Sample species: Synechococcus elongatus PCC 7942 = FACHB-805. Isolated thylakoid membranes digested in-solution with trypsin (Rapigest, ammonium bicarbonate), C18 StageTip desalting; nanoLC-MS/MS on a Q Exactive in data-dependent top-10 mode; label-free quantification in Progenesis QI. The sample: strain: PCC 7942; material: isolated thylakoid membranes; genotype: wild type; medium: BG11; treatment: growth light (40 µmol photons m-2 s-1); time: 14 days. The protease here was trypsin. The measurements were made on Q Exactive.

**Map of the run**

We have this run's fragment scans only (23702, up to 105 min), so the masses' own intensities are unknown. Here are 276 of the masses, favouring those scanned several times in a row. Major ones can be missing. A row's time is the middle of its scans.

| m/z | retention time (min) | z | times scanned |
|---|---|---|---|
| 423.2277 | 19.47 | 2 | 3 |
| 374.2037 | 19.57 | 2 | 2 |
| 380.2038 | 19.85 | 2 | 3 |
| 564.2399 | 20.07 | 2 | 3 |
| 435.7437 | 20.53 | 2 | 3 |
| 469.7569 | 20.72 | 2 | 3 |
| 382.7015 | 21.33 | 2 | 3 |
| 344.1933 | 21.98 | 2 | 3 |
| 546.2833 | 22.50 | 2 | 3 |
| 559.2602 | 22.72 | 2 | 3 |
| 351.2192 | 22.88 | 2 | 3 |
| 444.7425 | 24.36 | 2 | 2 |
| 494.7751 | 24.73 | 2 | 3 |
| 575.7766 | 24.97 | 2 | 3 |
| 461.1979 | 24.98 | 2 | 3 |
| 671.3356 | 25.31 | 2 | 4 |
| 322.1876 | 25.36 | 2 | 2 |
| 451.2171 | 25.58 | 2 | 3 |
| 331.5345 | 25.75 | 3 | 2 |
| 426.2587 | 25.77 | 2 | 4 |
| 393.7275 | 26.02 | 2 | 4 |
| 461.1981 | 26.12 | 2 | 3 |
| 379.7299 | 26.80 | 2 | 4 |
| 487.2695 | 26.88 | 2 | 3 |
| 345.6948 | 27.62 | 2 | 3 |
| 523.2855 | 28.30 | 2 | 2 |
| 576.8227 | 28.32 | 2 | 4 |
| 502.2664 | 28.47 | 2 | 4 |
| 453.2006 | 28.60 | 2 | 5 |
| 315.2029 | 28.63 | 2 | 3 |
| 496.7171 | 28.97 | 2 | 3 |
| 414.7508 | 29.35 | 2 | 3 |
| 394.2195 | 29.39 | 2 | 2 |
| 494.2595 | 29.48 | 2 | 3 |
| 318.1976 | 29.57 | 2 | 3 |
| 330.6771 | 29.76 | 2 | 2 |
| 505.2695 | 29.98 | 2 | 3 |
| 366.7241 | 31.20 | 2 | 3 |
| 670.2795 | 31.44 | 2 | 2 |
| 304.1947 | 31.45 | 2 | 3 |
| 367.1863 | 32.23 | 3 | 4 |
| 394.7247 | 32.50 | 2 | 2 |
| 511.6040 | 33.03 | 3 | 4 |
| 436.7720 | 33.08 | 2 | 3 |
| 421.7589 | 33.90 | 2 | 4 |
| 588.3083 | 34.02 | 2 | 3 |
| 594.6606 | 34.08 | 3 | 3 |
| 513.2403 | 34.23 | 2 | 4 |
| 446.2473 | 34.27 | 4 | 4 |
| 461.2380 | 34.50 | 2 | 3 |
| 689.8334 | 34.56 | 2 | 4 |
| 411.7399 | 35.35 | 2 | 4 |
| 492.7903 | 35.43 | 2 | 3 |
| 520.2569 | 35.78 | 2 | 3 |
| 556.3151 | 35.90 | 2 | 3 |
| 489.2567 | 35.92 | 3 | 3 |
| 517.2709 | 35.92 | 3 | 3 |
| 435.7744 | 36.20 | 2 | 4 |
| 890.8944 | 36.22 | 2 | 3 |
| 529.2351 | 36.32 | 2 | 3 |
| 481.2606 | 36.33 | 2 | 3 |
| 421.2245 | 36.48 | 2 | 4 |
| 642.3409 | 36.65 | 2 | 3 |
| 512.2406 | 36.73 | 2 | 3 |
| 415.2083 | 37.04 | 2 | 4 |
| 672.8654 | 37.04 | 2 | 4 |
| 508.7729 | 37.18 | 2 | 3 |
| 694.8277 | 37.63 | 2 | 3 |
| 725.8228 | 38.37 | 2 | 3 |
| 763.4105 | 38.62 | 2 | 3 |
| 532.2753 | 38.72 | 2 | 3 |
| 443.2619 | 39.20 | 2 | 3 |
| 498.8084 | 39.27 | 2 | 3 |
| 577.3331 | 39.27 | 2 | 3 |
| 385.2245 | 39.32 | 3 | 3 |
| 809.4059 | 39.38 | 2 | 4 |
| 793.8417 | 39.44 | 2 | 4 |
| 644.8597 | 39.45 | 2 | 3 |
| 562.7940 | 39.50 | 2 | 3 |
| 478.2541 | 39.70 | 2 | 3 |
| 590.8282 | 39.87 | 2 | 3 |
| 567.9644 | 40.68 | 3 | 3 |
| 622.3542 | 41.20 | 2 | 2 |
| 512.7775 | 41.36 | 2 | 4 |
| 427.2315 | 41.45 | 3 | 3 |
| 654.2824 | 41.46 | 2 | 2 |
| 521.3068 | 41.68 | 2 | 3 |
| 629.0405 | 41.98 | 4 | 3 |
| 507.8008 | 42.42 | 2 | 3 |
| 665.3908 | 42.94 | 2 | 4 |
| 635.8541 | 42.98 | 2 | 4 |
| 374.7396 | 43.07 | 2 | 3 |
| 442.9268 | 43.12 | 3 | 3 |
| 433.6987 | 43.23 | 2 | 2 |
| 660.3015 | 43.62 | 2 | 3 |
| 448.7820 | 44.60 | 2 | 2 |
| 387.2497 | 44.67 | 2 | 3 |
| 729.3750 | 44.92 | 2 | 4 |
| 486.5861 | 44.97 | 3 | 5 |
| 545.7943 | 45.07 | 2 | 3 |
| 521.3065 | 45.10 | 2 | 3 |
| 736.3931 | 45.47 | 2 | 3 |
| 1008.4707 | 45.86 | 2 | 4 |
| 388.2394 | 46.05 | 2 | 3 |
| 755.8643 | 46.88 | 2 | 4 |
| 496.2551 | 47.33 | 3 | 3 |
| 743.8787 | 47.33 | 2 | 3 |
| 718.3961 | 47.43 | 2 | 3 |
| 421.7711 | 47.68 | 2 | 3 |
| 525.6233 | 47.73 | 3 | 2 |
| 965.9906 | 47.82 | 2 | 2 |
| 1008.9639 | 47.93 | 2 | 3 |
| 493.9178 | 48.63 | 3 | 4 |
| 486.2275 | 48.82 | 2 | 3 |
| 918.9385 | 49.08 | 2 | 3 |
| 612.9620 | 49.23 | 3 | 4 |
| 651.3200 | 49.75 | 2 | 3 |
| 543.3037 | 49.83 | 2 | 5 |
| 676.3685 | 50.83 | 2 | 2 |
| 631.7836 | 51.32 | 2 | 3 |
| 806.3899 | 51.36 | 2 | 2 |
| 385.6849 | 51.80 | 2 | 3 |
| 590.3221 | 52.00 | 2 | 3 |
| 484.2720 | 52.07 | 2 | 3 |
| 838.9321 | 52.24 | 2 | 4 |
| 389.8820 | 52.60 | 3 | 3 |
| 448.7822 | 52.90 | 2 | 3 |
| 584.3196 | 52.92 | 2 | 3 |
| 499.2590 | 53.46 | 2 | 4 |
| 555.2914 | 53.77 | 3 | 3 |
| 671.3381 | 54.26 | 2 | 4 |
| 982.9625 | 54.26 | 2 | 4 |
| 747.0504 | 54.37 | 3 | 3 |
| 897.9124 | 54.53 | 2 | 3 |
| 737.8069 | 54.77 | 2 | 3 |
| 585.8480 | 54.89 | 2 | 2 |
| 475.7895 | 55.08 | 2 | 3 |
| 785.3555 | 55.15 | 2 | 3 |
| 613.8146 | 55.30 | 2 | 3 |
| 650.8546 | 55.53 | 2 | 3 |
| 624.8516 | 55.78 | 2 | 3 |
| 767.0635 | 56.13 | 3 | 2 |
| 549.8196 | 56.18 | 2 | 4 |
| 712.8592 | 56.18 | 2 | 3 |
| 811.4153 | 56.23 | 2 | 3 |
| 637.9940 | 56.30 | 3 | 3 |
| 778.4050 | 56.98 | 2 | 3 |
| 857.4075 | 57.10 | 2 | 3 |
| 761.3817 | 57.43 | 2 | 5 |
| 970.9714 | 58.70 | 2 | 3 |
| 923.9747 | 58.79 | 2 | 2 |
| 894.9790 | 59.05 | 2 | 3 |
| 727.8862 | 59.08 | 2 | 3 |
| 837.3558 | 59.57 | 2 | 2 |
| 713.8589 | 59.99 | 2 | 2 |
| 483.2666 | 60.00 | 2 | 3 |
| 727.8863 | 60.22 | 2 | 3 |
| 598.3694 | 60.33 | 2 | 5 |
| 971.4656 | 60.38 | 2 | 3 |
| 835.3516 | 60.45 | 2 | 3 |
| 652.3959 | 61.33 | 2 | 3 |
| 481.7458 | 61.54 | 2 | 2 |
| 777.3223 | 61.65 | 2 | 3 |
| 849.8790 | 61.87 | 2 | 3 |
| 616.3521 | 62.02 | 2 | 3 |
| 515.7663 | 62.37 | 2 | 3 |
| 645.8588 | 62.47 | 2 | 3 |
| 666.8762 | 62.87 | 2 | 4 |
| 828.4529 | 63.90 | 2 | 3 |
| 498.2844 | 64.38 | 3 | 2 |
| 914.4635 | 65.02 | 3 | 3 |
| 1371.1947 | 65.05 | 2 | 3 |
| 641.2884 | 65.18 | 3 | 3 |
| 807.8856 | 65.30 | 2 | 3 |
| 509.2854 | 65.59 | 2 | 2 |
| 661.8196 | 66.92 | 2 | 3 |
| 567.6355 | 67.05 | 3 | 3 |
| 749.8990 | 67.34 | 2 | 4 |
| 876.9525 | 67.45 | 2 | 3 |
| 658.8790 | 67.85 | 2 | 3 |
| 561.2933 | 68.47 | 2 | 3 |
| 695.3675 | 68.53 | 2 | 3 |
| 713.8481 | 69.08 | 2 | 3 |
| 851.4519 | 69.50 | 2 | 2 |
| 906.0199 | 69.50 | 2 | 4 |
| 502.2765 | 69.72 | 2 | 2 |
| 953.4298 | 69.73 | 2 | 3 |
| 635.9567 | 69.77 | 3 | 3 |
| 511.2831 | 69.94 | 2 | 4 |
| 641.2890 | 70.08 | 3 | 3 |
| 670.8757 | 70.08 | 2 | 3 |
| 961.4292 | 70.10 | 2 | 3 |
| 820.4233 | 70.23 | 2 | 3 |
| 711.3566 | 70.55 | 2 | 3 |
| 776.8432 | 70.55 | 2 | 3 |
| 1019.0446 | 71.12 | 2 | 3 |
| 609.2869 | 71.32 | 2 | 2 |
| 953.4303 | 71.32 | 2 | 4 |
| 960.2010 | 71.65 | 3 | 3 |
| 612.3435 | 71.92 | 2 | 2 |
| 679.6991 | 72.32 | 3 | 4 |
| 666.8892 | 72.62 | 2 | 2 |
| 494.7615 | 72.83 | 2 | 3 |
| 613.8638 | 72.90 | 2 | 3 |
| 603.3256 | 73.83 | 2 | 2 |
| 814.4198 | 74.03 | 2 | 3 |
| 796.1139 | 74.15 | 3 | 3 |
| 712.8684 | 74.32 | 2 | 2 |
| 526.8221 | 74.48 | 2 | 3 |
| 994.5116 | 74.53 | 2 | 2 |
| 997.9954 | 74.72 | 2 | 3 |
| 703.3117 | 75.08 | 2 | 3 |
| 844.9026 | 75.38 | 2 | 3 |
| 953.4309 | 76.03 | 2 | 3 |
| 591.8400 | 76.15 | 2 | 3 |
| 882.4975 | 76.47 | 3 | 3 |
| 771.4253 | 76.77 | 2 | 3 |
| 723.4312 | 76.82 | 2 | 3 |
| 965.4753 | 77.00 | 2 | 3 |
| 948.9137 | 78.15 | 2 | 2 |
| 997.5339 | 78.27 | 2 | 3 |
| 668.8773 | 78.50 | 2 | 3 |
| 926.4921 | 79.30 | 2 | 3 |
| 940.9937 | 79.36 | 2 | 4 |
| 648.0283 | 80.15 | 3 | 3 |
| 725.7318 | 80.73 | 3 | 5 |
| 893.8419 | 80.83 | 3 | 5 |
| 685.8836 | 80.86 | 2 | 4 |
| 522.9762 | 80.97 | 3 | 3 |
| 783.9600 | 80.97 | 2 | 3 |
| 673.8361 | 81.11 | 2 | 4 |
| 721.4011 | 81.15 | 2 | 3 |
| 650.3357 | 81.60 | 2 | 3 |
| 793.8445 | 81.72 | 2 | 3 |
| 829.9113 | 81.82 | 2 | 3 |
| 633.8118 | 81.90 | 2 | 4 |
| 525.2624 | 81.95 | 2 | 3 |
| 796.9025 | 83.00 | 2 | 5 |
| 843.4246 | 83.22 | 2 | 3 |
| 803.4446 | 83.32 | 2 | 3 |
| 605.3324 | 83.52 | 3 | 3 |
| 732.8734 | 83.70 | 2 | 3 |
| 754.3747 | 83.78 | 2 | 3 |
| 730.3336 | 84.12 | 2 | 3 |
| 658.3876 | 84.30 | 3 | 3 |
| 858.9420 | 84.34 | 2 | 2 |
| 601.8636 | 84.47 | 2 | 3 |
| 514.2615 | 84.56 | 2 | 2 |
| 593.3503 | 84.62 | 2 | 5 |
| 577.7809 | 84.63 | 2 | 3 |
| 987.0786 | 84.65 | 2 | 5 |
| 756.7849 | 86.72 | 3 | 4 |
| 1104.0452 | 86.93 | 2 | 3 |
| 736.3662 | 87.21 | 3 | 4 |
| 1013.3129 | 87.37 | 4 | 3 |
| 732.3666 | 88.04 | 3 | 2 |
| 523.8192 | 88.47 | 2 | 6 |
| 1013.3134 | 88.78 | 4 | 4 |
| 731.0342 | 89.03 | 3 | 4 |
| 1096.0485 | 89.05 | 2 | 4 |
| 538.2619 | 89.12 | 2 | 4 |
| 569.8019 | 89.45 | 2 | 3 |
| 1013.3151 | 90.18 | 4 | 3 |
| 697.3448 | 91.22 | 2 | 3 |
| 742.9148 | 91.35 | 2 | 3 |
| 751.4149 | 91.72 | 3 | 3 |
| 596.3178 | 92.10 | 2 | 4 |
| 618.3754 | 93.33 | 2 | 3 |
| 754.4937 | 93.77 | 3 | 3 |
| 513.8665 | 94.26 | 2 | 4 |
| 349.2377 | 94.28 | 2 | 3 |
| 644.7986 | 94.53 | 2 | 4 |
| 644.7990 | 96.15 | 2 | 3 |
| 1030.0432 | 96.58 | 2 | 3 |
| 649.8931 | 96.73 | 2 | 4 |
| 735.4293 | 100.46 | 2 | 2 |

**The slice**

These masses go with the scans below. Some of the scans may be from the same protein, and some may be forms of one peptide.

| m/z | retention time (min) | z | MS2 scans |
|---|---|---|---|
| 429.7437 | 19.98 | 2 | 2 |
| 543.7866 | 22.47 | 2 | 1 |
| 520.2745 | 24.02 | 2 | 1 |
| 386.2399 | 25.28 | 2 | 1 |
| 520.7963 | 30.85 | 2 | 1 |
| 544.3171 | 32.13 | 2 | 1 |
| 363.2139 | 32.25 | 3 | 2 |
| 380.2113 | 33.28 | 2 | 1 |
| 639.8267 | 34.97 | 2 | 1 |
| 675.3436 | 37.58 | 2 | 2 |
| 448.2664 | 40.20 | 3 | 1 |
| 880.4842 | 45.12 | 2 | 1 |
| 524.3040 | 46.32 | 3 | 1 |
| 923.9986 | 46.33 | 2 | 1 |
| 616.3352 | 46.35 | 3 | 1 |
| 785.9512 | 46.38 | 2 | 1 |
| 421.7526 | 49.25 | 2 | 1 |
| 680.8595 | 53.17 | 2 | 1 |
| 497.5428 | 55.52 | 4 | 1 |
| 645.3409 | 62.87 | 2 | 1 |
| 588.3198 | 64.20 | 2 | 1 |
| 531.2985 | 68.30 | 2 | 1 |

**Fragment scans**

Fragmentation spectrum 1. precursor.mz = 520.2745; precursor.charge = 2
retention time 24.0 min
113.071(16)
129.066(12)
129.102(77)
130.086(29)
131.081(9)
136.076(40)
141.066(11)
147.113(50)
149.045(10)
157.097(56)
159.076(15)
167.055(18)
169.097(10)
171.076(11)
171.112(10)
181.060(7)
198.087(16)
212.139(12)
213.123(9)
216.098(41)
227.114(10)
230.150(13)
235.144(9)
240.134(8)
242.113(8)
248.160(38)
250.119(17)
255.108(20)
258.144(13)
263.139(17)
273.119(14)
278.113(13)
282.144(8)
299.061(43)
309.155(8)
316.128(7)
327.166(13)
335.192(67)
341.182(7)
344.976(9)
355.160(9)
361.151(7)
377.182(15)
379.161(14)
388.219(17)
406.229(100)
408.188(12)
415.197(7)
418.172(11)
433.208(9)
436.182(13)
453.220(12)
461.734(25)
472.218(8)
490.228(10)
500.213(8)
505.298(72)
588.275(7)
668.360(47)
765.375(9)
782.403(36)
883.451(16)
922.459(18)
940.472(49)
Best match: VGTNYVASTK (prob. 99%)
Annotated peaks:
* 147.113 = y1+
* 248.160 = y2+
* 335.192 = y3+
* 406.229 = y4+
* 505.298 = y5+
* 668.360 = y6+
* 782.403 = y7+
* 883.451 = y8+
* 940.472 = y9+
* 157.097 = b2+
* 258.144 = b3+
* 130.086 = y1-NH3+
* 388.219 = y4-H2O+
* 765.375 = y7-NH3+
* 922.459 = y9-H2O+
* 461.734 = y9-H2O++
* 240.134 = b3-H2O+
* 355.160 = b4-NH3+
* 129.102 = a2+
* 230.150 = a3+
* 131.081 = internal-GT-CO
* 141.066 = internal-GT-H2O
* 159.076 = internal-GT
* 171.112 = internal-VA
* 198.087 = internal-TN-H2O
* 216.098 = internal-TN
* 235.144 = internal-YV-CO
* 250.119 = internal-NY-CO
* 255.108 = internal-GTN-H2O
* 263.139 = internal-YV
* 273.119 = internal-GTN
* 278.113 = internal-NY
* 361.151 = internal-TNY-H2O
* 377.182 = internal-NYV
* 379.161 = internal-TNY
* 436.182 = internal-GTNY
* 136.076 = Imm-Y

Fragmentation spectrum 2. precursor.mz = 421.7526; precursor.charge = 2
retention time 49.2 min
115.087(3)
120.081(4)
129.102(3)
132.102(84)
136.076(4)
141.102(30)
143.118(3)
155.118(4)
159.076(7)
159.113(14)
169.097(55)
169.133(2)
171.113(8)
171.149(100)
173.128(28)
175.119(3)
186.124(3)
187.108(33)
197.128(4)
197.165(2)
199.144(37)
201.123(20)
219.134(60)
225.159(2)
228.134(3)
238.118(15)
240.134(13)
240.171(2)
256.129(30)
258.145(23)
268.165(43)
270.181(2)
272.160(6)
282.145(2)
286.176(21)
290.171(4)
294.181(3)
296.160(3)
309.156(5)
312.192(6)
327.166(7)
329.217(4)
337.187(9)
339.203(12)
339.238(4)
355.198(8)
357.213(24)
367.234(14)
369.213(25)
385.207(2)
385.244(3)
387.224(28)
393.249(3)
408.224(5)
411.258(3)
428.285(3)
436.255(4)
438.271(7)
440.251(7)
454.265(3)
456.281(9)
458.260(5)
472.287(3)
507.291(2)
Best match: VVSVAPASL (prob. 99%)
Annotated peaks:
* 132.102 = y1+
* 219.134 = y2+
* 290.171 = y3+
* 387.224 = y4+
* 458.260 = y5+
* 199.144 = b2+
* 286.176 = b3+
* 385.244 = b4+
* 456.281 = b5+
* 201.123 = y2-H2O+
* 272.160 = y3-H2O+
* 369.213 = y4-H2O+
* 440.251 = y5-H2O+
* 268.165 = b3-H2O+
* 367.234 = b4-H2O+
* 438.271 = b5-H2O+
* 171.149 = a2+
* 428.285 = a5+
* 141.102 = internal-AP-CO
* 143.118 = internal-VA-CO
* 159.076 = internal-AS
* 159.113 = internal-VS-CO
* 169.097 = internal-AP
* 171.113 = internal-VA
* 187.108 = internal-VS
* 238.118 = internal-PAS-H2O
* 240.134 = internal-APA
* 256.129 = internal-PAS
* 258.145 = internal-SVA
* 327.166 = internal-APAS
* 339.203 = internal-VAPA
* 355.198 = internal-SVAP
* 357.213 = internal-VSVA

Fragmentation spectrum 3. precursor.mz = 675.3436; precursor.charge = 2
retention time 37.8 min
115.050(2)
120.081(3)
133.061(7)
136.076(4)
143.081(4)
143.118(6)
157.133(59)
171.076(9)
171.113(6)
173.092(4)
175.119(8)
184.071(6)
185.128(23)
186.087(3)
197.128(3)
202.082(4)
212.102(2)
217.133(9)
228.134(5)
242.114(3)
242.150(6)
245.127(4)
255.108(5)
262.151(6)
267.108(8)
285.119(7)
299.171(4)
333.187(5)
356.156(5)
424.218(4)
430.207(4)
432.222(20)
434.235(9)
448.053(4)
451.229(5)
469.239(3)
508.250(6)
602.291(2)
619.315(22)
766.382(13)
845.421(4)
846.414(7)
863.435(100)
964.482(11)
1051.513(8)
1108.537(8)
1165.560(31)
Best match: ALGGSTPFGQTASR (prob. 99%)
Annotated peaks:
* 175.119 = y1+
* 262.151 = y2+
* 333.187 = y3+
* 434.235 = y4+
* 619.315 = y6+
* 766.382 = y7+
* 863.435 = y8+
* 432.222 = y8++
* 964.482 = y9+
* 1051.513 = y10+
* 1108.537 = y11+
* 1165.560 = y12+
* 185.128 = b2+
* 242.150 = b3+
* 299.171 = b4+
* 245.127 = y2-NH3+
* 602.291 = y6-NH3+
* 845.421 = y8-H2O+
* 846.414 = y8-NH3+
* 469.239 = b6-H2O+
* 157.133 = a2+
* 115.050 = internal-GG
* 143.118 = internal-LG-CO
* 171.113 = internal-LG
* 173.092 = internal-TA
* 184.071 = internal-GGS-H2O
* 186.087 = internal-GQ
* 202.082 = internal-GGS
* 228.134 = internal-LGG
* 430.207 = internal-PFGQ
* 120.081 = Imm-F

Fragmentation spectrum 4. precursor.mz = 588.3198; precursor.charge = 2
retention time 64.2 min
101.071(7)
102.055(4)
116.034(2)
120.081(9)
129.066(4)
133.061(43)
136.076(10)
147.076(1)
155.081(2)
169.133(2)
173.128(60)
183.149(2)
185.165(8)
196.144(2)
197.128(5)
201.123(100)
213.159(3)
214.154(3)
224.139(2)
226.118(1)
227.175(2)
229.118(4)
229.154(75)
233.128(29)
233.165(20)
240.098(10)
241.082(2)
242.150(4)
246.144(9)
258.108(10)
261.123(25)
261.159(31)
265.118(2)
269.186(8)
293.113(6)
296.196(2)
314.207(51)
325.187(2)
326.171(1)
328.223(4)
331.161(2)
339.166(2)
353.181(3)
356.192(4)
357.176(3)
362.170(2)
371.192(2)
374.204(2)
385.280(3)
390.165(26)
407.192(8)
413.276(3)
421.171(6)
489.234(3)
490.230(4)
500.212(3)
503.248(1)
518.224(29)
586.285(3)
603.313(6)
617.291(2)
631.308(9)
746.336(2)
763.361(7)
Best match: SLLVPYEQLN (prob. 99%)
Annotated peaks:
* 133.061 = y1+
* 246.144 = y2+
* 374.204 = y3+
* 503.248 = y4+
* 763.361 = y6+
* 201.123 = b2+
* 314.207 = b3+
* 413.276 = b4+
* 116.034 = y1-NH3+
* 229.118 = y2-NH3+
* 356.192 = y3-H2O+
* 357.176 = y3-NH3+
* 746.336 = y6-NH3+
* 296.196 = b3-H2O+
* 173.128 = a2+
* 385.280 = a4+
* 169.133 = internal-VP-CO
* 185.165 = internal-LV-CO
* 197.128 = internal-VP
* 213.159 = internal-LV
* 214.154 = internal-QL-CO
* 227.175 = internal-LL
* 233.128 = internal-PY-CO
* 240.098 = internal-EQ-H2O
* 242.150 = internal-QL
* 258.108 = internal-EQ
* 261.123 = internal-PY
* 265.118 = internal-YE-CO
* 293.113 = internal-YE
* 353.181 = internal-EQL-H2O
* 371.192 = internal-EQL
* 390.165 = internal-PYE
* 421.171 = internal-YEQ
* 489.234 = internal-VPYE
* 518.224 = internal-PYEQ
* 631.308 = internal-PYEQL
* 101.071 = Imm-Q
* 102.055 = Imm-E
* 136.076 = Imm-Y

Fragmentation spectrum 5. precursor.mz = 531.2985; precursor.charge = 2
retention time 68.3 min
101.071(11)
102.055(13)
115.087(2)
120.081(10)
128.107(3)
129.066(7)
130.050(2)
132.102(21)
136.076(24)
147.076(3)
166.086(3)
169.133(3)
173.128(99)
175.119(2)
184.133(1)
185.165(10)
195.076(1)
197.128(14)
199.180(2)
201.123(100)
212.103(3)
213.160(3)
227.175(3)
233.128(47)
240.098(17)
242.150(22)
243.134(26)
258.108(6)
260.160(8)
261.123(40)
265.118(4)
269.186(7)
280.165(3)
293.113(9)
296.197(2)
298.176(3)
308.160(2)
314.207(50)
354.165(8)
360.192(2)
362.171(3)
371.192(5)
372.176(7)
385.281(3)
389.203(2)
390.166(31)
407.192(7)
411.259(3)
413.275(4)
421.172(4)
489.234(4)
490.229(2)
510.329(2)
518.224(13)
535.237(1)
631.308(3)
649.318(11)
Against scan 4, this peptide measures about 114.04 Da lighter. Shared peaks include scan 4's b2+, b3+ and b4+. Shifted by that mass: that scan's y2+ to 132.102 (y1+ here), y3+ to 260.160 (y2+ here), y4+ to 389.203 (y3+ here), y6+ to 649.318 (y5+ here).
Best match: SLLVPYEQL (prob. 99%)
Annotated peaks:
* 132.102 = y1+
* 260.160 = y2+
* 389.203 = y3+
* 649.318 = y5+
* 201.123 = b2+
* 314.207 = b3+
* 413.275 = b4+
* 510.329 = b5+
* 242.150 = y2-H2O+
* 243.134 = y2-NH3+
* 371.192 = y3-H2O+
* 372.176 = y3-NH3+
* 535.237 = y4-NH3+
* 631.308 = y5-H2O+
* 296.197 = b3-H2O+
* 173.128 = a2+
* 385.281 = a4+
* 169.133 = internal-VP-CO
* 185.165 = internal-LV-CO
* 197.128 = internal-VP
* 199.180 = internal-LL-CO
* 213.160 = internal-LV
* 227.175 = internal-LL
* 233.128 = internal-PY-CO
* 240.098 = internal-EQ-H2O
* 258.108 = internal-EQ
* 261.123 = internal-PY
* 265.118 = internal-YE-CO
* 293.113 = internal-YE
* 360.192 = internal-VPY
* 390.166 = internal-PYE
* 421.172 = internal-YEQ
* 489.234 = internal-VPYE
* 518.224 = internal-PYEQ
* 101.071 = Imm-Q
* 102.055 = Imm-E
* 136.076 = Imm-Y

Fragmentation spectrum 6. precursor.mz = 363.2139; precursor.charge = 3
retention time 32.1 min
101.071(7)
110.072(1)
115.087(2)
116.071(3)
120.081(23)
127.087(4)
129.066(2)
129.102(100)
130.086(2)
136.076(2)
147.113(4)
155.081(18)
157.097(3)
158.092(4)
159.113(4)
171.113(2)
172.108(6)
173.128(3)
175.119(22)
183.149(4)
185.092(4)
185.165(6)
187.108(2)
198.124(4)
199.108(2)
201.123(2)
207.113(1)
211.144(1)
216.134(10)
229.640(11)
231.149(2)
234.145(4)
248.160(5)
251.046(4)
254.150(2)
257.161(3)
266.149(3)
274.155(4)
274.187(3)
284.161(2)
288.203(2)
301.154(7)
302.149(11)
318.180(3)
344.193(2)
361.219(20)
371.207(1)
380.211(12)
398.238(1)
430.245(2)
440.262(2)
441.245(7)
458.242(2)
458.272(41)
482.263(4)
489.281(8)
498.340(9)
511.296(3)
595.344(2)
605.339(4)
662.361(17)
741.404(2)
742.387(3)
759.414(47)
Best match: ISKPGFPSVR (prob. 99%)
Annotated peaks:
* 175.119 = y1+
* 274.187 = y2+
* 361.219 = y3+
* 458.272 = y4+
* 229.640 = y4++
* 605.339 = y5+
* 662.361 = y6+
* 759.414 = y7+
* 380.211 = y7++
* 201.123 = b2+
* 158.092 = y1-NH3+
* 257.161 = y2-NH3+
* 344.193 = y3-NH3+
* 172.108 = y3-H2O++
* 440.262 = y4-H2O+
* 441.245 = y4-NH3+
* 741.404 = y7-H2O+
* 742.387 = y7-NH3+
* 371.207 = y7-H2O++
* 173.128 = a2+
* 127.087 = internal-PG-CO
* 155.081 = internal-PG
* 157.097 = internal-PS-CO
* 159.113 = internal-SV-CO
* 185.092 = internal-PS
* 187.108 = internal-SV
* 198.124 = internal-SK-H2O
* 216.134 = internal-SK
* 266.149 = internal-PSV-H2O
* 284.161 = internal-PSV
* 302.149 = internal-PGF
* 430.245 = internal-KPGF
* 120.081 = Imm-F

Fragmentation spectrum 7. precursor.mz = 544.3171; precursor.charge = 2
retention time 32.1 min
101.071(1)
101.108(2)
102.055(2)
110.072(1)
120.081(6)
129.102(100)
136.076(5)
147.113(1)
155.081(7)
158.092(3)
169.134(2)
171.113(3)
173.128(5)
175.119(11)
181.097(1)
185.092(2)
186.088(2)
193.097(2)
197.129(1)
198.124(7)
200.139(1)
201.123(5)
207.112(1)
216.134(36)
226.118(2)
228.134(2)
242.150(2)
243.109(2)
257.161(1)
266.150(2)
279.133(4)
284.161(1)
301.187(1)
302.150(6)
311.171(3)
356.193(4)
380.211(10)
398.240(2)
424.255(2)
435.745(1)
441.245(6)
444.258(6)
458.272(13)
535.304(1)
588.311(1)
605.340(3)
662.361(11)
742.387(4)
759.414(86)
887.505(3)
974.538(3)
The same neutral mass as scan 6, in a different charge state and at about the same time. Recurring here: that scan's b2+, y1+, y4+, y5+, y6+, y7+ and y7++.
Best match: ISKPGFPSVR (prob. 99%)
Annotated peaks:
* 175.119 = y1+
* 458.272 = y4+
* 605.340 = y5+
* 662.361 = y6+
* 759.414 = y7+
* 380.211 = y7++
* 887.505 = y8+
* 444.258 = y8++
* 974.538 = y9+
* 201.123 = b2+
* 242.150 = b5++
* 158.092 = y1-NH3+
* 257.161 = y2-NH3+
* 441.245 = y4-NH3+
* 588.311 = y5-NH3+
* 742.387 = y7-NH3+
* 435.745 = y8-NH3++
* 173.128 = a2+
* 155.081 = internal-PG
* 185.092 = internal-PS
* 198.124 = internal-SK-H2O
* 216.134 = internal-SK
* 266.150 = internal-PSV-H2O
* 284.161 = internal-PSV
* 302.150 = internal-PGF
* 101.108 = Imm-K
* 120.081 = Imm-F

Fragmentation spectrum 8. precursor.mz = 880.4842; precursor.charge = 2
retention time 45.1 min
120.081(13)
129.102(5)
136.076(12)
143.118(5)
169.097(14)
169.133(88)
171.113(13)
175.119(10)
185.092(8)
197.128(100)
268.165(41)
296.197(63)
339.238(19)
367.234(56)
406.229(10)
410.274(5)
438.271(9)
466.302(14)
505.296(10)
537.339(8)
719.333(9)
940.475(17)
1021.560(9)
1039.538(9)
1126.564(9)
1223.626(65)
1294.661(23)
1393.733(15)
Compared with scan 1, this peptide measures about 720.42 Da heavier. Recurring here: that scan's y4+, y5+ and y9+.
Best match: VAPVVAPSVGTNYVASTK (prob. 99%)
Annotated peaks:
* 406.229 = y4+
* 505.296 = y5+
* 940.475 = y9+
* 1039.538 = y10+
* 1126.564 = y11+
* 1223.626 = y12+
* 1294.661 = y13+
* 1393.733 = y14+
* 171.113 = b2+
* 268.165 = b3+
* 367.234 = b4+
* 466.302 = b5+
* 537.339 = b6+
* 129.102 = y1-H2O+
* 143.118 = a2+
* 339.238 = a4+
* 169.097 = internal-AP
* 169.133 = internal-PV-CO
* 185.092 = internal-PS
* 197.128 = internal-PV
* 296.197 = internal-PVV
* 136.076 = Imm-Y

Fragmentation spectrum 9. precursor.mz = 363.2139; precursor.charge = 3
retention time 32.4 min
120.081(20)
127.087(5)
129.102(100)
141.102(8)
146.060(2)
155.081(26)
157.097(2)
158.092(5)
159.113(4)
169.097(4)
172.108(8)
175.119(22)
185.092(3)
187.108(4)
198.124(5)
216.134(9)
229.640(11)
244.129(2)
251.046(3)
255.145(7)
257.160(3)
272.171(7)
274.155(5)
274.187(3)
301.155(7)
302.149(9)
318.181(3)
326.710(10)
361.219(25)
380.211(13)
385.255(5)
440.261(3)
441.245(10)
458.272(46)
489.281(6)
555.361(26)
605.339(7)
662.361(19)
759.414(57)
Same precursor as scan 6 and at about the same time. The peaks in common include scan 6's y2+, y3+, y4+, y4++, y5+, y6+, y7+ and y7++.
Best match: ISKPGFPSVR (prob. 99%)
Annotated peaks:
* 175.119 = y1+
* 274.187 = y2+
* 361.219 = y3+
* 458.272 = y4+
* 229.640 = y4++
* 605.339 = y5+
* 662.361 = y6+
* 759.414 = y7+
* 380.211 = y7++
* 158.092 = y1-NH3+
* 257.160 = y2-NH3+
* 172.108 = y3-H2O++
* 440.261 = y4-H2O+
* 441.245 = y4-NH3+
* 127.087 = internal-PG-CO
* 155.081 = internal-PG
* 157.097 = internal-PS-CO
* 159.113 = internal-SV-CO
* 169.097 = internal-SV-H2O
* 185.092 = internal-PS
* 187.108 = internal-SV
* 198.124 = internal-SK-H2O
* 216.134 = internal-SK
* 302.149 = internal-PGF
* 120.081 = Imm-F

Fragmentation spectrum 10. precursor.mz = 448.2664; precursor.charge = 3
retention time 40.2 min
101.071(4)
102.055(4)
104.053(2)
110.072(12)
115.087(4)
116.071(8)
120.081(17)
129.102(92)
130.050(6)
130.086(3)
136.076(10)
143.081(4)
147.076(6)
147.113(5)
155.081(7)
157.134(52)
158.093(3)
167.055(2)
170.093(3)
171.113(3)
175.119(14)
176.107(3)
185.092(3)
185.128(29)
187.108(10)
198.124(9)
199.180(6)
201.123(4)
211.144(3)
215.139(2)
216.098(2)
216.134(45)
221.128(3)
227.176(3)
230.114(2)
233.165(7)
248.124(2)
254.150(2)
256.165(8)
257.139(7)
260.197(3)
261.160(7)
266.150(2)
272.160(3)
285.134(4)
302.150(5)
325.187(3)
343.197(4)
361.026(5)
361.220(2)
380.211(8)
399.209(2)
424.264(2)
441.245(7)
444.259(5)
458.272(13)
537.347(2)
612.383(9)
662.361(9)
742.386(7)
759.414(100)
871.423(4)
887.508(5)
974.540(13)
Against scan 6, this peptide measures about 255.16 Da heavier. Recurring here: scan 6's y1+, y3+, y4+, y6+, y7+ and y7++.
Best match: IAAISKPGFPSVR (prob. 99%)
Annotated peaks:
* 175.119 = y1+
* 361.220 = y3+
* 458.272 = y4+
* 662.361 = y6+
* 759.414 = y7+
* 380.211 = y7++
* 887.508 = y8+
* 444.259 = y8++
* 974.540 = y9+
* 185.128 = b2+
* 256.165 = b3+
* 158.093 = y1-NH3+
* 441.245 = y4-NH3+
* 221.128 = y4-NH3++
* 742.386 = y7-NH3+
* 157.134 = a2+
* 115.087 = internal-AA-CO
* 143.081 = internal-AA
* 155.081 = internal-PG
* 185.092 = internal-PS
* 187.108 = internal-SV
* 198.124 = internal-SK-H2O
* 201.123 = internal-IS
* 216.134 = internal-SK
* 254.150 = internal-AIS-H2O
* 272.160 = internal-AIS
* 302.150 = internal-PGF
* 343.197 = internal-AAIS
* 120.081 = Imm-F

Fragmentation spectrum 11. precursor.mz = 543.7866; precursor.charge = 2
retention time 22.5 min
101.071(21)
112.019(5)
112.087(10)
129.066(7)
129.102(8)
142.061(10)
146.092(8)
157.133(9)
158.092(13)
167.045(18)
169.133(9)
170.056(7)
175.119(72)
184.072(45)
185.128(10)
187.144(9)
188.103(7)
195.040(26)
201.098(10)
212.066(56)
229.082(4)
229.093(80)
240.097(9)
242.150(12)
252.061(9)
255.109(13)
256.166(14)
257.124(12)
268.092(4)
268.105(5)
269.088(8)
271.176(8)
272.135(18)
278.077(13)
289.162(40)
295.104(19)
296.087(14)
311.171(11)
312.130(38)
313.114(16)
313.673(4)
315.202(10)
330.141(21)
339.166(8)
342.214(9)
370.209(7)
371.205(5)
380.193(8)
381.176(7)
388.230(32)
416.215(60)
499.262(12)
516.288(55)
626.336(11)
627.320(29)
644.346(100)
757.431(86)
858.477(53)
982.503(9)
Best match: NNTLQQVNR (prob. 99%)
Annotated peaks:
* 175.119 = y1+
* 289.162 = y2+
* 388.230 = y3+
* 516.288 = y4+
* 644.346 = y5+
* 757.431 = y6+
* 858.477 = y7+
* 229.093 = b2+
* 330.141 = b3+
* 158.092 = y1-NH3+
* 272.135 = y2-NH3+
* 371.205 = y3-NH3+
* 499.262 = y4-NH3+
* 627.320 = y5-NH3+
* 212.066 = b2-NH3+
* 312.130 = b3-H2O+
* 313.114 = b3-NH3+
* 201.098 = a2+
* 242.150 = internal-LQ
* 257.124 = internal-QQ
* 370.209 = internal-LQQ
* 101.071 = Imm-Q
* 112.087 = Imm-R-NH3

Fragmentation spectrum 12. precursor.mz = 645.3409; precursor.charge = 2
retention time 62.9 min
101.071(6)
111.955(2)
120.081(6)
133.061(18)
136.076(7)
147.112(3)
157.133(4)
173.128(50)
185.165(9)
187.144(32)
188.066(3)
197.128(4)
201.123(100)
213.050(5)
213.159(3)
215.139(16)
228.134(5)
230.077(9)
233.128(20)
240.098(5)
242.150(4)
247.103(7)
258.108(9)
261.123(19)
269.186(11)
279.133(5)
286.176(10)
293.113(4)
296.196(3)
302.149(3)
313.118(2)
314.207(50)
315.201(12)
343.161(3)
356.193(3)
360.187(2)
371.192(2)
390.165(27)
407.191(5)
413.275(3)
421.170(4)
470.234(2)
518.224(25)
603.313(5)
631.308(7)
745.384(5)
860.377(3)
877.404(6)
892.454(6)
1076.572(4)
Relative to scan 4, the neutral mass is about 114.04 Da heavier. Recurring here: that scan's b2+, b3+, b4+ and y1+. Shifted by that mass: that scan's y2+ to 360.187 (y3+ here), y6+ to 877.404 (y7+ here).
Best match: SLLVPYEQLNN (prob. 99%)
Annotated peaks:
* 133.061 = y1+
* 247.103 = y2+
* 360.187 = y3+
* 877.404 = y7+
* 201.123 = b2+
* 314.207 = b3+
* 413.275 = b4+
* 230.077 = y2-NH3+
* 343.161 = y3-NH3+
* 470.234 = y4-H2O+
* 860.377 = y7-NH3+
* 296.196 = b3-H2O+
* 173.128 = a2+
* 185.165 = internal-LV-CO
* 197.128 = internal-VP
* 213.159 = internal-LV
* 228.134 = internal-LN
* 233.128 = internal-PY-CO
* 240.098 = internal-EQ-H2O
* 242.150 = internal-QL
* 258.108 = internal-EQ
* 261.123 = internal-PY
* 293.113 = internal-YE
* 356.193 = internal-QLN
* 371.192 = internal-EQL
* 390.165 = internal-PYE
* 421.170 = internal-YEQ
* 518.224 = internal-PYEQ
* 631.308 = internal-PYEQL
* 101.071 = Imm-Q
* 136.076 = Imm-Y

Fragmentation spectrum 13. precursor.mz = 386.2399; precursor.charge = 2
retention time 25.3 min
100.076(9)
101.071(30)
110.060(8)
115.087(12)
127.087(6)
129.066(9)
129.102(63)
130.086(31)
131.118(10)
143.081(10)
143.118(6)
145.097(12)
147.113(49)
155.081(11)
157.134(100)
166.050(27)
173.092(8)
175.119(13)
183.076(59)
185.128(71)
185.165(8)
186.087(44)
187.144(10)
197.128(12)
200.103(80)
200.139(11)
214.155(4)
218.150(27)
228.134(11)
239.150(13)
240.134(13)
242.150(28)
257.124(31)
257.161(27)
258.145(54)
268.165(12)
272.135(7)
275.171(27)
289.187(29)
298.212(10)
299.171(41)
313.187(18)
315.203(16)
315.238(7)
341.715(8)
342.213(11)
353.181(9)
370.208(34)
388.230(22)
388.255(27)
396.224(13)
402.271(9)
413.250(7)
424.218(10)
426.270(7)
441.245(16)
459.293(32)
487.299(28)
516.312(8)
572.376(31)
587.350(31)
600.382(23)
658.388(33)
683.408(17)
Best match: LAANLAAK (prob. 99%)
Annotated peaks:
* 147.113 = y1+
* 218.150 = y2+
* 289.187 = y3+
* 402.271 = y4+
* 516.312 = y5+
* 587.350 = y6+
* 658.388 = y7+
* 185.128 = b2+
* 370.208 = b4+
* 129.102 = y1-H2O+
* 130.086 = y1-NH3+
* 200.139 = y2-H2O+
* 353.181 = b4-NH3+
* 157.134 = a2+
* 342.213 = a4+
* 257.124 = internal-AAN
* 299.171 = internal-ANL
Likely also present: AQLALQK [z=2] - b2+ 200.103, y2+ 275.171, b3+ 313.187, y3+ 388.255, y4+ 459.293, y5+ 572.376

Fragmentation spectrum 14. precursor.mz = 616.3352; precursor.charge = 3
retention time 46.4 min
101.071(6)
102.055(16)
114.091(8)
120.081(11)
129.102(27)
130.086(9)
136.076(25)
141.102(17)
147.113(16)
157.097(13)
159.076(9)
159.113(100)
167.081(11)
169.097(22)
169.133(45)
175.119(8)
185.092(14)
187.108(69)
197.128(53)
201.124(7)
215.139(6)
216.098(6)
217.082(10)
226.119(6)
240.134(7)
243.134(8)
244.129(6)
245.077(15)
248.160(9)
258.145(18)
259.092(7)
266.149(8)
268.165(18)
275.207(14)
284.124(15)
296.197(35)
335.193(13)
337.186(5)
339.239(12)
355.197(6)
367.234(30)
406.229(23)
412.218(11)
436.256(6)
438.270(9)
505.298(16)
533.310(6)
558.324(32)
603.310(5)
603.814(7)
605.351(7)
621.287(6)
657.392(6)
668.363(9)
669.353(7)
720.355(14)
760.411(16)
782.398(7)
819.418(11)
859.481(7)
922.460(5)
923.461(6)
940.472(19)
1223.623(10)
Against scan 8, this peptide measures about 87.03 Da heavier. The peaks in common include that scan's y4+, y5+, y9+ and y12+. Moved by the same mass: scan 8's b2+ to 258.145 (b3+ here), b3+ to 355.197 (b4+ here).
Best match: SVAPVVAPSVGTNYVASTK (prob. 99%)
Annotated peaks:
* 147.113 = y1+
* 248.160 = y2+
* 335.193 = y3+
* 406.229 = y4+
* 505.298 = y5+
* 668.363 = y6+
* 782.398 = y7+
* 940.472 = y9+
* 1223.623 = y12+
* 187.108 = b2+
* 258.145 = b3+
* 355.197 = b4+
* 129.102 = y1-H2O+
* 130.086 = y1-NH3+
* 922.460 = y9-H2O+
* 603.310 = y12-H2O++
* 169.097 = b2-H2O+
* 240.134 = b3-H2O+
* 337.186 = b4-H2O+
* 436.256 = b5-H2O+
* 159.113 = a2+
* 157.097 = internal-VG
* 159.076 = internal-GT
* 167.081 = internal-PS-H2O
* 169.133 = internal-PV-CO
* 185.092 = internal-PS
* 197.128 = internal-PV
* 216.098 = internal-TN
* 226.119 = internal-SVG-H2O
* 244.129 = internal-SVG
* 268.165 = internal-VAP
* 296.197 = internal-PVV
* 367.234 = internal-VAPV
* 136.076 = Imm-Y
* 603.814 = y12-H2O++ isotope
* 923.461 = y9-H2O+ isotope

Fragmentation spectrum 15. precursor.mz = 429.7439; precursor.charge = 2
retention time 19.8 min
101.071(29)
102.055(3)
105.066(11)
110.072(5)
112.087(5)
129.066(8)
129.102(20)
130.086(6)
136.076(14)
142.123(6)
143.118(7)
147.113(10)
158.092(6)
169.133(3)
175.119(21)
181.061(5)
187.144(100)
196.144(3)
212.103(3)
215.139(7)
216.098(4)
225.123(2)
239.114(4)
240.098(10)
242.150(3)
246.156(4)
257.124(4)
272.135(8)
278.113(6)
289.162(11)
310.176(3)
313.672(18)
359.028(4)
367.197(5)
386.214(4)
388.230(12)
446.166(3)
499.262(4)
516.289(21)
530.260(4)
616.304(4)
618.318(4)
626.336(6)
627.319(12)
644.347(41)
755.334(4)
Against scan 11, this peptide measures about 228.09 Da lighter. The peaks in common include scan 11's y1+, y2+, y3+, y4+ and y5+.
Best match: TLQQVNR (prob. 99%)
Annotated peaks:
* 175.119 = y1+
* 289.162 = y2+
* 388.230 = y3+
* 516.289 = y4+
* 644.347 = y5+
* 215.139 = b2+
* 158.092 = y1-NH3+
* 272.135 = y2-NH3+
* 499.262 = y4-NH3+
* 627.319 = y5-NH3+
* 187.144 = a2+
* 242.150 = internal-LQ
* 257.124 = internal-QQ
* 101.071 = Imm-Q
* 112.087 = Imm-R-NH3

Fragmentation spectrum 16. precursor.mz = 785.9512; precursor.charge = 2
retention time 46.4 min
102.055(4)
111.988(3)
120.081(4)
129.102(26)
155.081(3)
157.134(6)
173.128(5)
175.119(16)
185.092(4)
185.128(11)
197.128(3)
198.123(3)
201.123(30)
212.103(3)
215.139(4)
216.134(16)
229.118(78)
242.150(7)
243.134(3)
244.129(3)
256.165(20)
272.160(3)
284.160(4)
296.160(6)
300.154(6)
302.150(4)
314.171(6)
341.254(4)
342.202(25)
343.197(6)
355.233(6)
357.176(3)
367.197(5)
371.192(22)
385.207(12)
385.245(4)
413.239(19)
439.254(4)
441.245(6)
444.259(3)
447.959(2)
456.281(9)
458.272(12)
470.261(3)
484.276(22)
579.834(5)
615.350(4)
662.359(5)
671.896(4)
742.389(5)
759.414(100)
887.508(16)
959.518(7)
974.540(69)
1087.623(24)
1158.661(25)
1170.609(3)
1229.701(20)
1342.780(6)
Compared with scan 10, the neutral mass is about 228.11 Da heavier. Shared peaks include scan 10's y1+, y4+, y6+, y7+, y8+, y8++ and y9+. Moved by the same mass: that scan's b2+ to 413.239 (b4+ here), b3+ to 484.276 (b5+ here).
Best match: VEIAAISKPGFPSVR (prob. 99%)
Annotated peaks:
* 175.119 = y1+
* 458.272 = y4+
* 662.359 = y6+
* 759.414 = y7+
* 887.508 = y8+
* 444.259 = y8++
* 974.540 = y9+
* 1087.623 = y10+
* 1158.661 = y11+
* 579.834 = y11++
* 1229.701 = y12+
* 615.350 = y12++
* 1342.780 = y13+
* 671.896 = y13++
* 229.118 = b2+
* 342.202 = b3+
* 413.239 = b4+
* 484.276 = b5+
* 441.245 = y4-NH3+
* 742.389 = y7-NH3+
* 201.123 = a2+
* 385.245 = a4+
* 456.281 = a5+
* 155.081 = internal-PG
* 157.134 = internal-IA-CO
* 185.092 = internal-PS
* 185.128 = internal-IA
* 198.123 = internal-SK-H2O
* 215.139 = internal-EI-CO
* 216.134 = internal-SK
* 243.134 = internal-EI
* 256.165 = internal-IAA
* 272.160 = internal-AIS
* 284.160 = internal-PSV
* 296.160 = internal-EIA-H2O
* 302.150 = internal-PGF
* 314.171 = internal-EIA
* 343.197 = internal-AAIS
* 385.207 = internal-EIAA
* 102.055 = Imm-E
* 120.081 = Imm-F

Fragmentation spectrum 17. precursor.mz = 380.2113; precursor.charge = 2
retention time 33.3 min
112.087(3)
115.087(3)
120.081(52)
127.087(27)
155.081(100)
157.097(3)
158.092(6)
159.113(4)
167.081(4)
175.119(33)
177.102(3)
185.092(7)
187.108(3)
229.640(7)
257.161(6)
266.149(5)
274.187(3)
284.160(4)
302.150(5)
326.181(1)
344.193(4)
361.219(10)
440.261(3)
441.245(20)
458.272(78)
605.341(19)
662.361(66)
Compared with scan 7, the neutral mass is about 328.21 Da lighter. Recurring here: scan 7's y1+, y4+, y5+ and y6+.
Best match: PGFPSVR (prob. 99%)
Annotated peaks:
* 175.119 = y1+
* 274.187 = y2+
* 361.219 = y3+
* 458.272 = y4+
* 229.640 = y4++
* 605.341 = y5+
* 662.361 = y6+
* 155.081 = b2+
* 302.150 = b3+
* 158.092 = y1-NH3+
* 257.161 = y2-NH3+
* 344.193 = y3-NH3+
* 440.261 = y4-H2O+
* 441.245 = y4-NH3+
* 127.087 = a2+
* 157.097 = internal-PS-CO
* 159.113 = internal-SV-CO
* 167.081 = internal-PS-H2O
* 185.092 = internal-PS
* 187.108 = internal-SV
* 266.149 = internal-PSV-H2O
* 284.160 = internal-PSV
* 112.087 = Imm-R-NH3
* 120.081 = Imm-F

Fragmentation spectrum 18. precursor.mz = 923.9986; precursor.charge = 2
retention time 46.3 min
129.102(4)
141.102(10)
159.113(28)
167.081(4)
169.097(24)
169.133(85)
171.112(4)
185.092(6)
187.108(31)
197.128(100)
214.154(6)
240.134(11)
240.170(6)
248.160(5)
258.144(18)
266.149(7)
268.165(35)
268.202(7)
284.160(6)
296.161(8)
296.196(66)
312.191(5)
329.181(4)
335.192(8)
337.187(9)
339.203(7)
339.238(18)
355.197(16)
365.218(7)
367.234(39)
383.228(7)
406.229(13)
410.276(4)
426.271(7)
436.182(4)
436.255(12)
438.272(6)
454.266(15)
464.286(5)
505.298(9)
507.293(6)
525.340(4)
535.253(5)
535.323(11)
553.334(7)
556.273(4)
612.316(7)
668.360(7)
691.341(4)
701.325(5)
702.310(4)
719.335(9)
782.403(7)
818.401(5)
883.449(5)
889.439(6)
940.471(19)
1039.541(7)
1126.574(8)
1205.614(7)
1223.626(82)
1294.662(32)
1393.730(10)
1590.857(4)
The same neutral mass as scan 14, at another charge and at about the same time. The peaks in common include that scan's y2+, y3+, y4+, y5+, y6+, y7+, y9+ and y12+.
Best match: SVAPVVAPSVGTNYVASTK (prob. 99%)
Annotated peaks:
* 248.160 = y2+
* 335.192 = y3+
* 406.229 = y4+
* 505.298 = y5+
* 668.360 = y6+
* 782.403 = y7+
* 883.449 = y8+
* 940.471 = y9+
* 1039.541 = y10+
* 1126.574 = y11+
* 1223.626 = y12+
* 612.316 = y12++
* 1294.662 = y13+
* 1393.730 = y14+
* 187.108 = b2+
* 258.144 = b3+
* 355.197 = b4+
* 454.266 = b5+
* 553.334 = b6+
* 129.102 = y1-H2O+
* 1205.614 = y12-H2O+
* 169.097 = b2-H2O+
* 240.134 = b3-H2O+
* 337.187 = b4-H2O+
* 436.255 = b5-H2O+
* 535.323 = b6-H2O+
* 159.113 = a2+
* 426.271 = a5+
* 525.340 = a6+
* 167.081 = internal-PS-H2O
* 169.133 = internal-PV-CO
* 171.112 = internal-VA
* 185.092 = internal-PS
* 197.128 = internal-PV
* 266.149 = internal-PSV-H2O
* 268.165 = internal-VAP
* 284.160 = internal-PSV
* 296.196 = internal-PVV
* 367.234 = internal-VAPV
* 436.182 = internal-GTNY
* 464.286 = internal-PVVAP
* 556.273 = internal-PSVGTN

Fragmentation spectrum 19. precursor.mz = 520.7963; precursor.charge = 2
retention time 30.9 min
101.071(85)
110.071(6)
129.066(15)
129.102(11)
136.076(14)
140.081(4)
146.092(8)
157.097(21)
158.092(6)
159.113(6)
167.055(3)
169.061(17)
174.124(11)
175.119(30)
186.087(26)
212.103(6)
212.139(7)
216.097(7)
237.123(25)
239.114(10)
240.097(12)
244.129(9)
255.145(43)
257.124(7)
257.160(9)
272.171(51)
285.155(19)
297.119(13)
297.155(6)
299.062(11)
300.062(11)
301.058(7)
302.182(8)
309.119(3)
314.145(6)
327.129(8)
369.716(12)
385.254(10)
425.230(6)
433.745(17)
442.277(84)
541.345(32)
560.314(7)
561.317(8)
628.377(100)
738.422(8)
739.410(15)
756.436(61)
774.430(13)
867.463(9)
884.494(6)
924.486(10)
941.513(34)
Best match: VGQQSVGLPR (prob. 99%)
Annotated peaks:
* 175.119 = y1+
* 272.171 = y2+
* 385.254 = y3+
* 442.277 = y4+
* 541.345 = y5+
* 628.377 = y6+
* 756.436 = y7+
* 884.494 = y8+
* 941.513 = y9+
* 157.097 = b2+
* 285.155 = b3+
* 158.092 = y1-NH3+
* 255.145 = y2-NH3+
* 738.422 = y7-H2O+
* 739.410 = y7-NH3+
* 369.716 = y7-H2O++
* 867.463 = y8-NH3+
* 433.745 = y8-H2O++
* 924.486 = y9-NH3+
* 129.102 = a2+
* 257.160 = a3+
* 186.087 = internal-GQ
* 216.097 = internal-QS
* 244.129 = internal-SVG
* 257.124 = internal-QQ
* 314.145 = internal-GQQ
* 101.071 = Imm-Q

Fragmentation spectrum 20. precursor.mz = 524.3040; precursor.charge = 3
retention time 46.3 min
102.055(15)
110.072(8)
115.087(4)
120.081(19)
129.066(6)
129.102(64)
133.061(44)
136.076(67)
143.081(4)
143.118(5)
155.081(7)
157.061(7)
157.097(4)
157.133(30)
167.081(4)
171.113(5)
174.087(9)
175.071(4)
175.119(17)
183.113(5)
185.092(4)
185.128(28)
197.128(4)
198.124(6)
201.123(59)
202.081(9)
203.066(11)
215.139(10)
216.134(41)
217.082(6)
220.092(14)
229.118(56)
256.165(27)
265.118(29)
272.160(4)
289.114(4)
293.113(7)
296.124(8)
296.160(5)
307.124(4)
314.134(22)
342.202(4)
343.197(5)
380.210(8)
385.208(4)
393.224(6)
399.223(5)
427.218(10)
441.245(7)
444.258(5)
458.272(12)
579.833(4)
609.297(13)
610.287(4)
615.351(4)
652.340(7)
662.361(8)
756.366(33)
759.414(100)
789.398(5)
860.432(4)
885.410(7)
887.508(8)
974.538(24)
The same neutral mass as scan 16, at another charge and at about the same time. Recurring here: that scan's y4+, y6+, y7+, y8+, y8++, y9+, y11++ and y12++.
Best match: VEIAAISKPGFPSVR (prob. 99%)
Annotated peaks:
* 175.119 = y1+
* 458.272 = y4+
* 662.361 = y6+
* 759.414 = y7+
* 380.210 = y7++
* 887.508 = y8+
* 444.258 = y8++
* 974.538 = y9+
* 579.833 = y11++
* 615.351 = y12++
* 229.118 = b2+
* 342.202 = b3+
* 441.245 = y4-NH3+
* 201.123 = a2+
* 256.165 = internal-IAA
* 272.160 = internal-AIS
* 343.197 = internal-AAIS
* 385.208 = internal-EIAA
* 102.055 = Imm-E
* 120.081 = Imm-F

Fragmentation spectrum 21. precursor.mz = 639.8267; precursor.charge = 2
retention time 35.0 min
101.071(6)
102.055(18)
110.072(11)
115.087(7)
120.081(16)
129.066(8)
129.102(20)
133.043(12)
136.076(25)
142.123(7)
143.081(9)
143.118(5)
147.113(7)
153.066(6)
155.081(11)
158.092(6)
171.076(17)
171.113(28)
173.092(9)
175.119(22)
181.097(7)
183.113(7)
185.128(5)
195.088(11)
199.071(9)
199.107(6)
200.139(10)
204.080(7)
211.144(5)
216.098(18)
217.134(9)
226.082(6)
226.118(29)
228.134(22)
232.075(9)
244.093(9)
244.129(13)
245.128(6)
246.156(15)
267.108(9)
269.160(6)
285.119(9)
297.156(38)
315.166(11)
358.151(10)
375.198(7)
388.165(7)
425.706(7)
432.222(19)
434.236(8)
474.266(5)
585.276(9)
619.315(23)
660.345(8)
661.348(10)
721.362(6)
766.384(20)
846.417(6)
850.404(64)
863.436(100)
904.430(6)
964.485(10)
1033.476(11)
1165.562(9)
Relative to scan 3, the neutral mass is about 71.03 Da lighter. Shared peaks include scan 3's y1+, y4+, y6+, y7+, y8+, y8++, y9+ and y12+. Moved by the same mass: that scan's b3+ to 171.113 (b2+ here), b4+ to 228.134 (b3+ here).
Best match: LGGSTPFGQTASR (prob. 99%)
Annotated peaks:
* 175.119 = y1+
* 434.236 = y4+
* 619.315 = y6+
* 766.384 = y7+
* 863.436 = y8+
* 432.222 = y8++
* 964.485 = y9+
* 1165.562 = y12+
* 171.113 = b2+
* 228.134 = b3+
* 315.166 = b4+
* 158.092 = y1-NH3+
* 846.417 = y8-NH3+
* 297.156 = b4-H2O+
* 143.118 = a2+
* 200.139 = a3+
* 155.081 = internal-TA-H2O
* 173.092 = internal-TA
* 181.097 = internal-TP-H2O
* 199.107 = internal-TP
* 217.134 = internal-PF-CO
* 245.128 = internal-PF
* 101.071 = Imm-Q
* 120.081 = Imm-F

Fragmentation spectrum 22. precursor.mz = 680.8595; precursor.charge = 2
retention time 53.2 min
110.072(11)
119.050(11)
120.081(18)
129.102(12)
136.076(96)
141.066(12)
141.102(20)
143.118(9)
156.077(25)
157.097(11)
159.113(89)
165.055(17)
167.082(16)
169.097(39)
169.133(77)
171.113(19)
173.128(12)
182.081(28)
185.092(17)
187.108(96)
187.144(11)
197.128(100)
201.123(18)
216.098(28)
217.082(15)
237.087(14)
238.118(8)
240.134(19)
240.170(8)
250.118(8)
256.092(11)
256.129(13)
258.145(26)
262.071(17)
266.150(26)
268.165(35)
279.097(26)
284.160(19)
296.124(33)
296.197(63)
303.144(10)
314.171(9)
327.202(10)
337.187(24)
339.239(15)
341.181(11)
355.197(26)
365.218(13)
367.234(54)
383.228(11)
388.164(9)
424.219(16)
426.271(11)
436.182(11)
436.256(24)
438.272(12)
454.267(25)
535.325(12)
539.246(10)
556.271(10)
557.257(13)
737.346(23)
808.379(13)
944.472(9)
Relative to scan 18, this peptide measures about 486.28 Da lighter. Recurring here: that scan's b2+, b3+, b4+ and b5+. Moved by the same mass: scan 18's y6+ to 182.081 (y1+ here), y7+ to 296.124 (y2+ here), y12+ to 737.346 (y7+ here), y13+ to 808.379 (y8+ here).
Best match: SVAPVVAPSVGTNY (prob. 99%)
Annotated peaks:
* 182.081 = y1+
* 296.124 = y2+
* 737.346 = y7+
* 808.379 = y8+
* 187.108 = b2+
* 258.145 = b3+
* 355.197 = b4+
* 454.267 = b5+
* 279.097 = y2-NH3+
* 436.182 = y4-H2O+
* 169.097 = b2-H2O+
* 240.134 = b3-H2O+
* 337.187 = b4-H2O+
* 436.256 = b5-H2O+
* 535.325 = b6-H2O+
* 159.113 = a2+
* 327.202 = a4+
* 426.271 = a5+
* 129.102 = internal-VG-CO
* 143.118 = internal-VA-CO
* 157.097 = internal-VG
* 167.082 = internal-PS-H2O
* 169.133 = internal-PV-CO
* 171.113 = internal-VA
* 185.092 = internal-PS
* 197.128 = internal-PV
* 216.098 = internal-TN
* 238.118 = internal-APS-H2O
* 256.129 = internal-APS
* 266.150 = internal-PSV-H2O
* 268.165 = internal-VAP
* 284.160 = internal-PSV
* 296.197 = internal-PVV
* 341.181 = internal-PSVG
* 367.234 = internal-VAPV
* 556.271 = internal-PSVGTN
* 136.076 = Imm-Y

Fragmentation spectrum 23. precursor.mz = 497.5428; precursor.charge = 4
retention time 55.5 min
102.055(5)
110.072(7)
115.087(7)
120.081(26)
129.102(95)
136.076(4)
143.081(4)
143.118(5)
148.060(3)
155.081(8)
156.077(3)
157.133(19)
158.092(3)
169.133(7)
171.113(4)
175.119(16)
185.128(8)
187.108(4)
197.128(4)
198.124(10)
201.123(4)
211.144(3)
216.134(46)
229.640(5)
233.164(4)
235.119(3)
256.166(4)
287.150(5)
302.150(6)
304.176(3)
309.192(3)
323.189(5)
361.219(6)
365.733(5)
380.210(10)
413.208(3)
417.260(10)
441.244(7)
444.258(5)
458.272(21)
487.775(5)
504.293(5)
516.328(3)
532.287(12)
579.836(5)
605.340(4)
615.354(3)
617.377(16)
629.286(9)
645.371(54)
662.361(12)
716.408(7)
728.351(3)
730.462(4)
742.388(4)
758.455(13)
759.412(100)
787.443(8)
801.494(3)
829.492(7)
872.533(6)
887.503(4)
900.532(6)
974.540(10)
Compared with scan 20, this peptide measures about 416.25 Da heavier. Recurring here: that scan's y6+, y7+, y7++, y8+, y8++, y9+, y11++ and y12++. Moved by the same mass: that scan's b2+ to 645.371 (b5+ here), b3+ to 758.455 (b6+ here).
Best match: IFRVEIAAISKPGFPSVR (prob. 99%)
Annotated peaks:
* 175.119 = y1+
* 361.219 = y3+
* 458.272 = y4+
* 229.640 = y4++
* 605.340 = y5+
* 662.361 = y6+
* 759.412 = y7+
* 380.210 = y7++
* 887.503 = y8+
* 444.258 = y8++
* 974.540 = y9+
* 487.775 = y9++
* 579.836 = y11++
* 615.354 = y12++
* 417.260 = b3+
* 516.328 = b4+
* 645.371 = b5+
* 323.189 = b5++
* 758.455 = b6+
* 829.492 = b7+
* 900.532 = b8+
* 158.092 = y1-NH3+
* 441.244 = y4-NH3+
* 742.388 = y7-NH3+
* 233.164 = a2+
* 617.377 = a5+
* 730.462 = a6+
* 801.494 = a7+
* 872.533 = a8+
* 115.087 = internal-AA-CO
* 143.081 = internal-AA
* 155.081 = internal-PG
* 157.133 = internal-IA-CO
* 185.128 = internal-IA
* 187.108 = internal-SV
* 198.124 = internal-SK-H2O
* 201.123 = internal-IS
* 216.134 = internal-SK
* 256.166 = internal-IAA
* 302.150 = internal-PGF
* 304.176 = internal-FR
* 532.287 = internal-FRVE
* 102.055 = Imm-E
* 120.081 = Imm-F

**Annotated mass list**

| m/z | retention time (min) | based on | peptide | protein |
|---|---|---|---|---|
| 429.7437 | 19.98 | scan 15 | TLQQVNR | Phycobilisome rod linker polypeptide (Q31PD9) |
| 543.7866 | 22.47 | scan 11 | NNTLQQVNR | Phycobilisome rod linker polypeptide (Q31PD9) |
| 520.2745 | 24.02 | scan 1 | VGTNYVASTK | Phycobilisome rod linker polypeptide (Q31PD9) |
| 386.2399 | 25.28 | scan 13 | LAANLAAK | Phycobilisome rod linker polypeptide (Q31PD9) |
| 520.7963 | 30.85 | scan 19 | VGQQSVGLPR | Phycobilisome rod linker polypeptide (Q31PD9) |
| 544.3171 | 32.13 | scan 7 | ISKPGFPSVR | Phycobilisome rod linker polypeptide (Q31PD9) |
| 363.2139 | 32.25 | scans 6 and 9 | ISKPGFPSVR | Phycobilisome rod linker polypeptide (Q31PD9) |
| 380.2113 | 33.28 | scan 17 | PGFPSVR | Phycobilisome rod linker polypeptide (Q31PD9) |
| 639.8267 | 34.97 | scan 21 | LGGSTPFGQTASR | Phycobilisome rod linker polypeptide (Q31PD9) |
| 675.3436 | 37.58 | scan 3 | ALGGSTPFGQTASR | Phycobilisome rod linker polypeptide (Q31PD9) |
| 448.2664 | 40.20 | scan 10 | IAAISKPGFPSVR | Phycobilisome rod linker polypeptide (Q31PD9) |
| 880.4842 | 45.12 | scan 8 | VAPVVAPSVGTNYVASTK | Phycobilisome rod linker polypeptide (Q31PD9) |
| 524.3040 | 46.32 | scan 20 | VEIAAISKPGFPSVR | Phycobilisome rod linker polypeptide (Q31PD9) |
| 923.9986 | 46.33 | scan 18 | SVAPVVAPSVGTNYVASTK | Phycobilisome rod linker polypeptide (Q31PD9) |
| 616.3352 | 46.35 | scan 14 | SVAPVVAPSVGTNYVASTK | Phycobilisome rod linker polypeptide (Q31PD9) |
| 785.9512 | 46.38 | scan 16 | VEIAAISKPGFPSVR | Phycobilisome rod linker polypeptide (Q31PD9) |
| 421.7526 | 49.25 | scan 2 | VVSVAPASL | Phycobilisome rod linker polypeptide (Q31PD9) |
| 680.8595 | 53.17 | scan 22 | SVAPVVAPSVGTNY | Phycobilisome rod linker polypeptide (Q31PD9) |
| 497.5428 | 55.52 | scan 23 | IFRVEIAAISKPGFPSVR | Phycobilisome rod linker polypeptide (Q31PD9) |
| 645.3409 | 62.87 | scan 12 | SLLVPYEQLNN | Phycobilisome rod linker polypeptide (Q31PD9) |
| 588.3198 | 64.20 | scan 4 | SLLVPYEQLN | Phycobilisome rod linker polypeptide (Q31PD9) |
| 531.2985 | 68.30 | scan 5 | SLLVPYEQL | Phycobilisome rod linker polypeptide (Q31PD9) |

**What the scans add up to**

- Scans 1, 2, 3, 4, 5, 6, 7, 8, 9, 10, 11, 12, 13, 14, 15, 16, 17, 18, 19, 20, 21, 22 and 23: 19 peptides of Phycobilisome rod linker polypeptide (Synpcc7942_1050, Q31PD9). These scans cover residues 158-167, 190-216, 223-254, 259-276 and 281-289 of its 289 residues.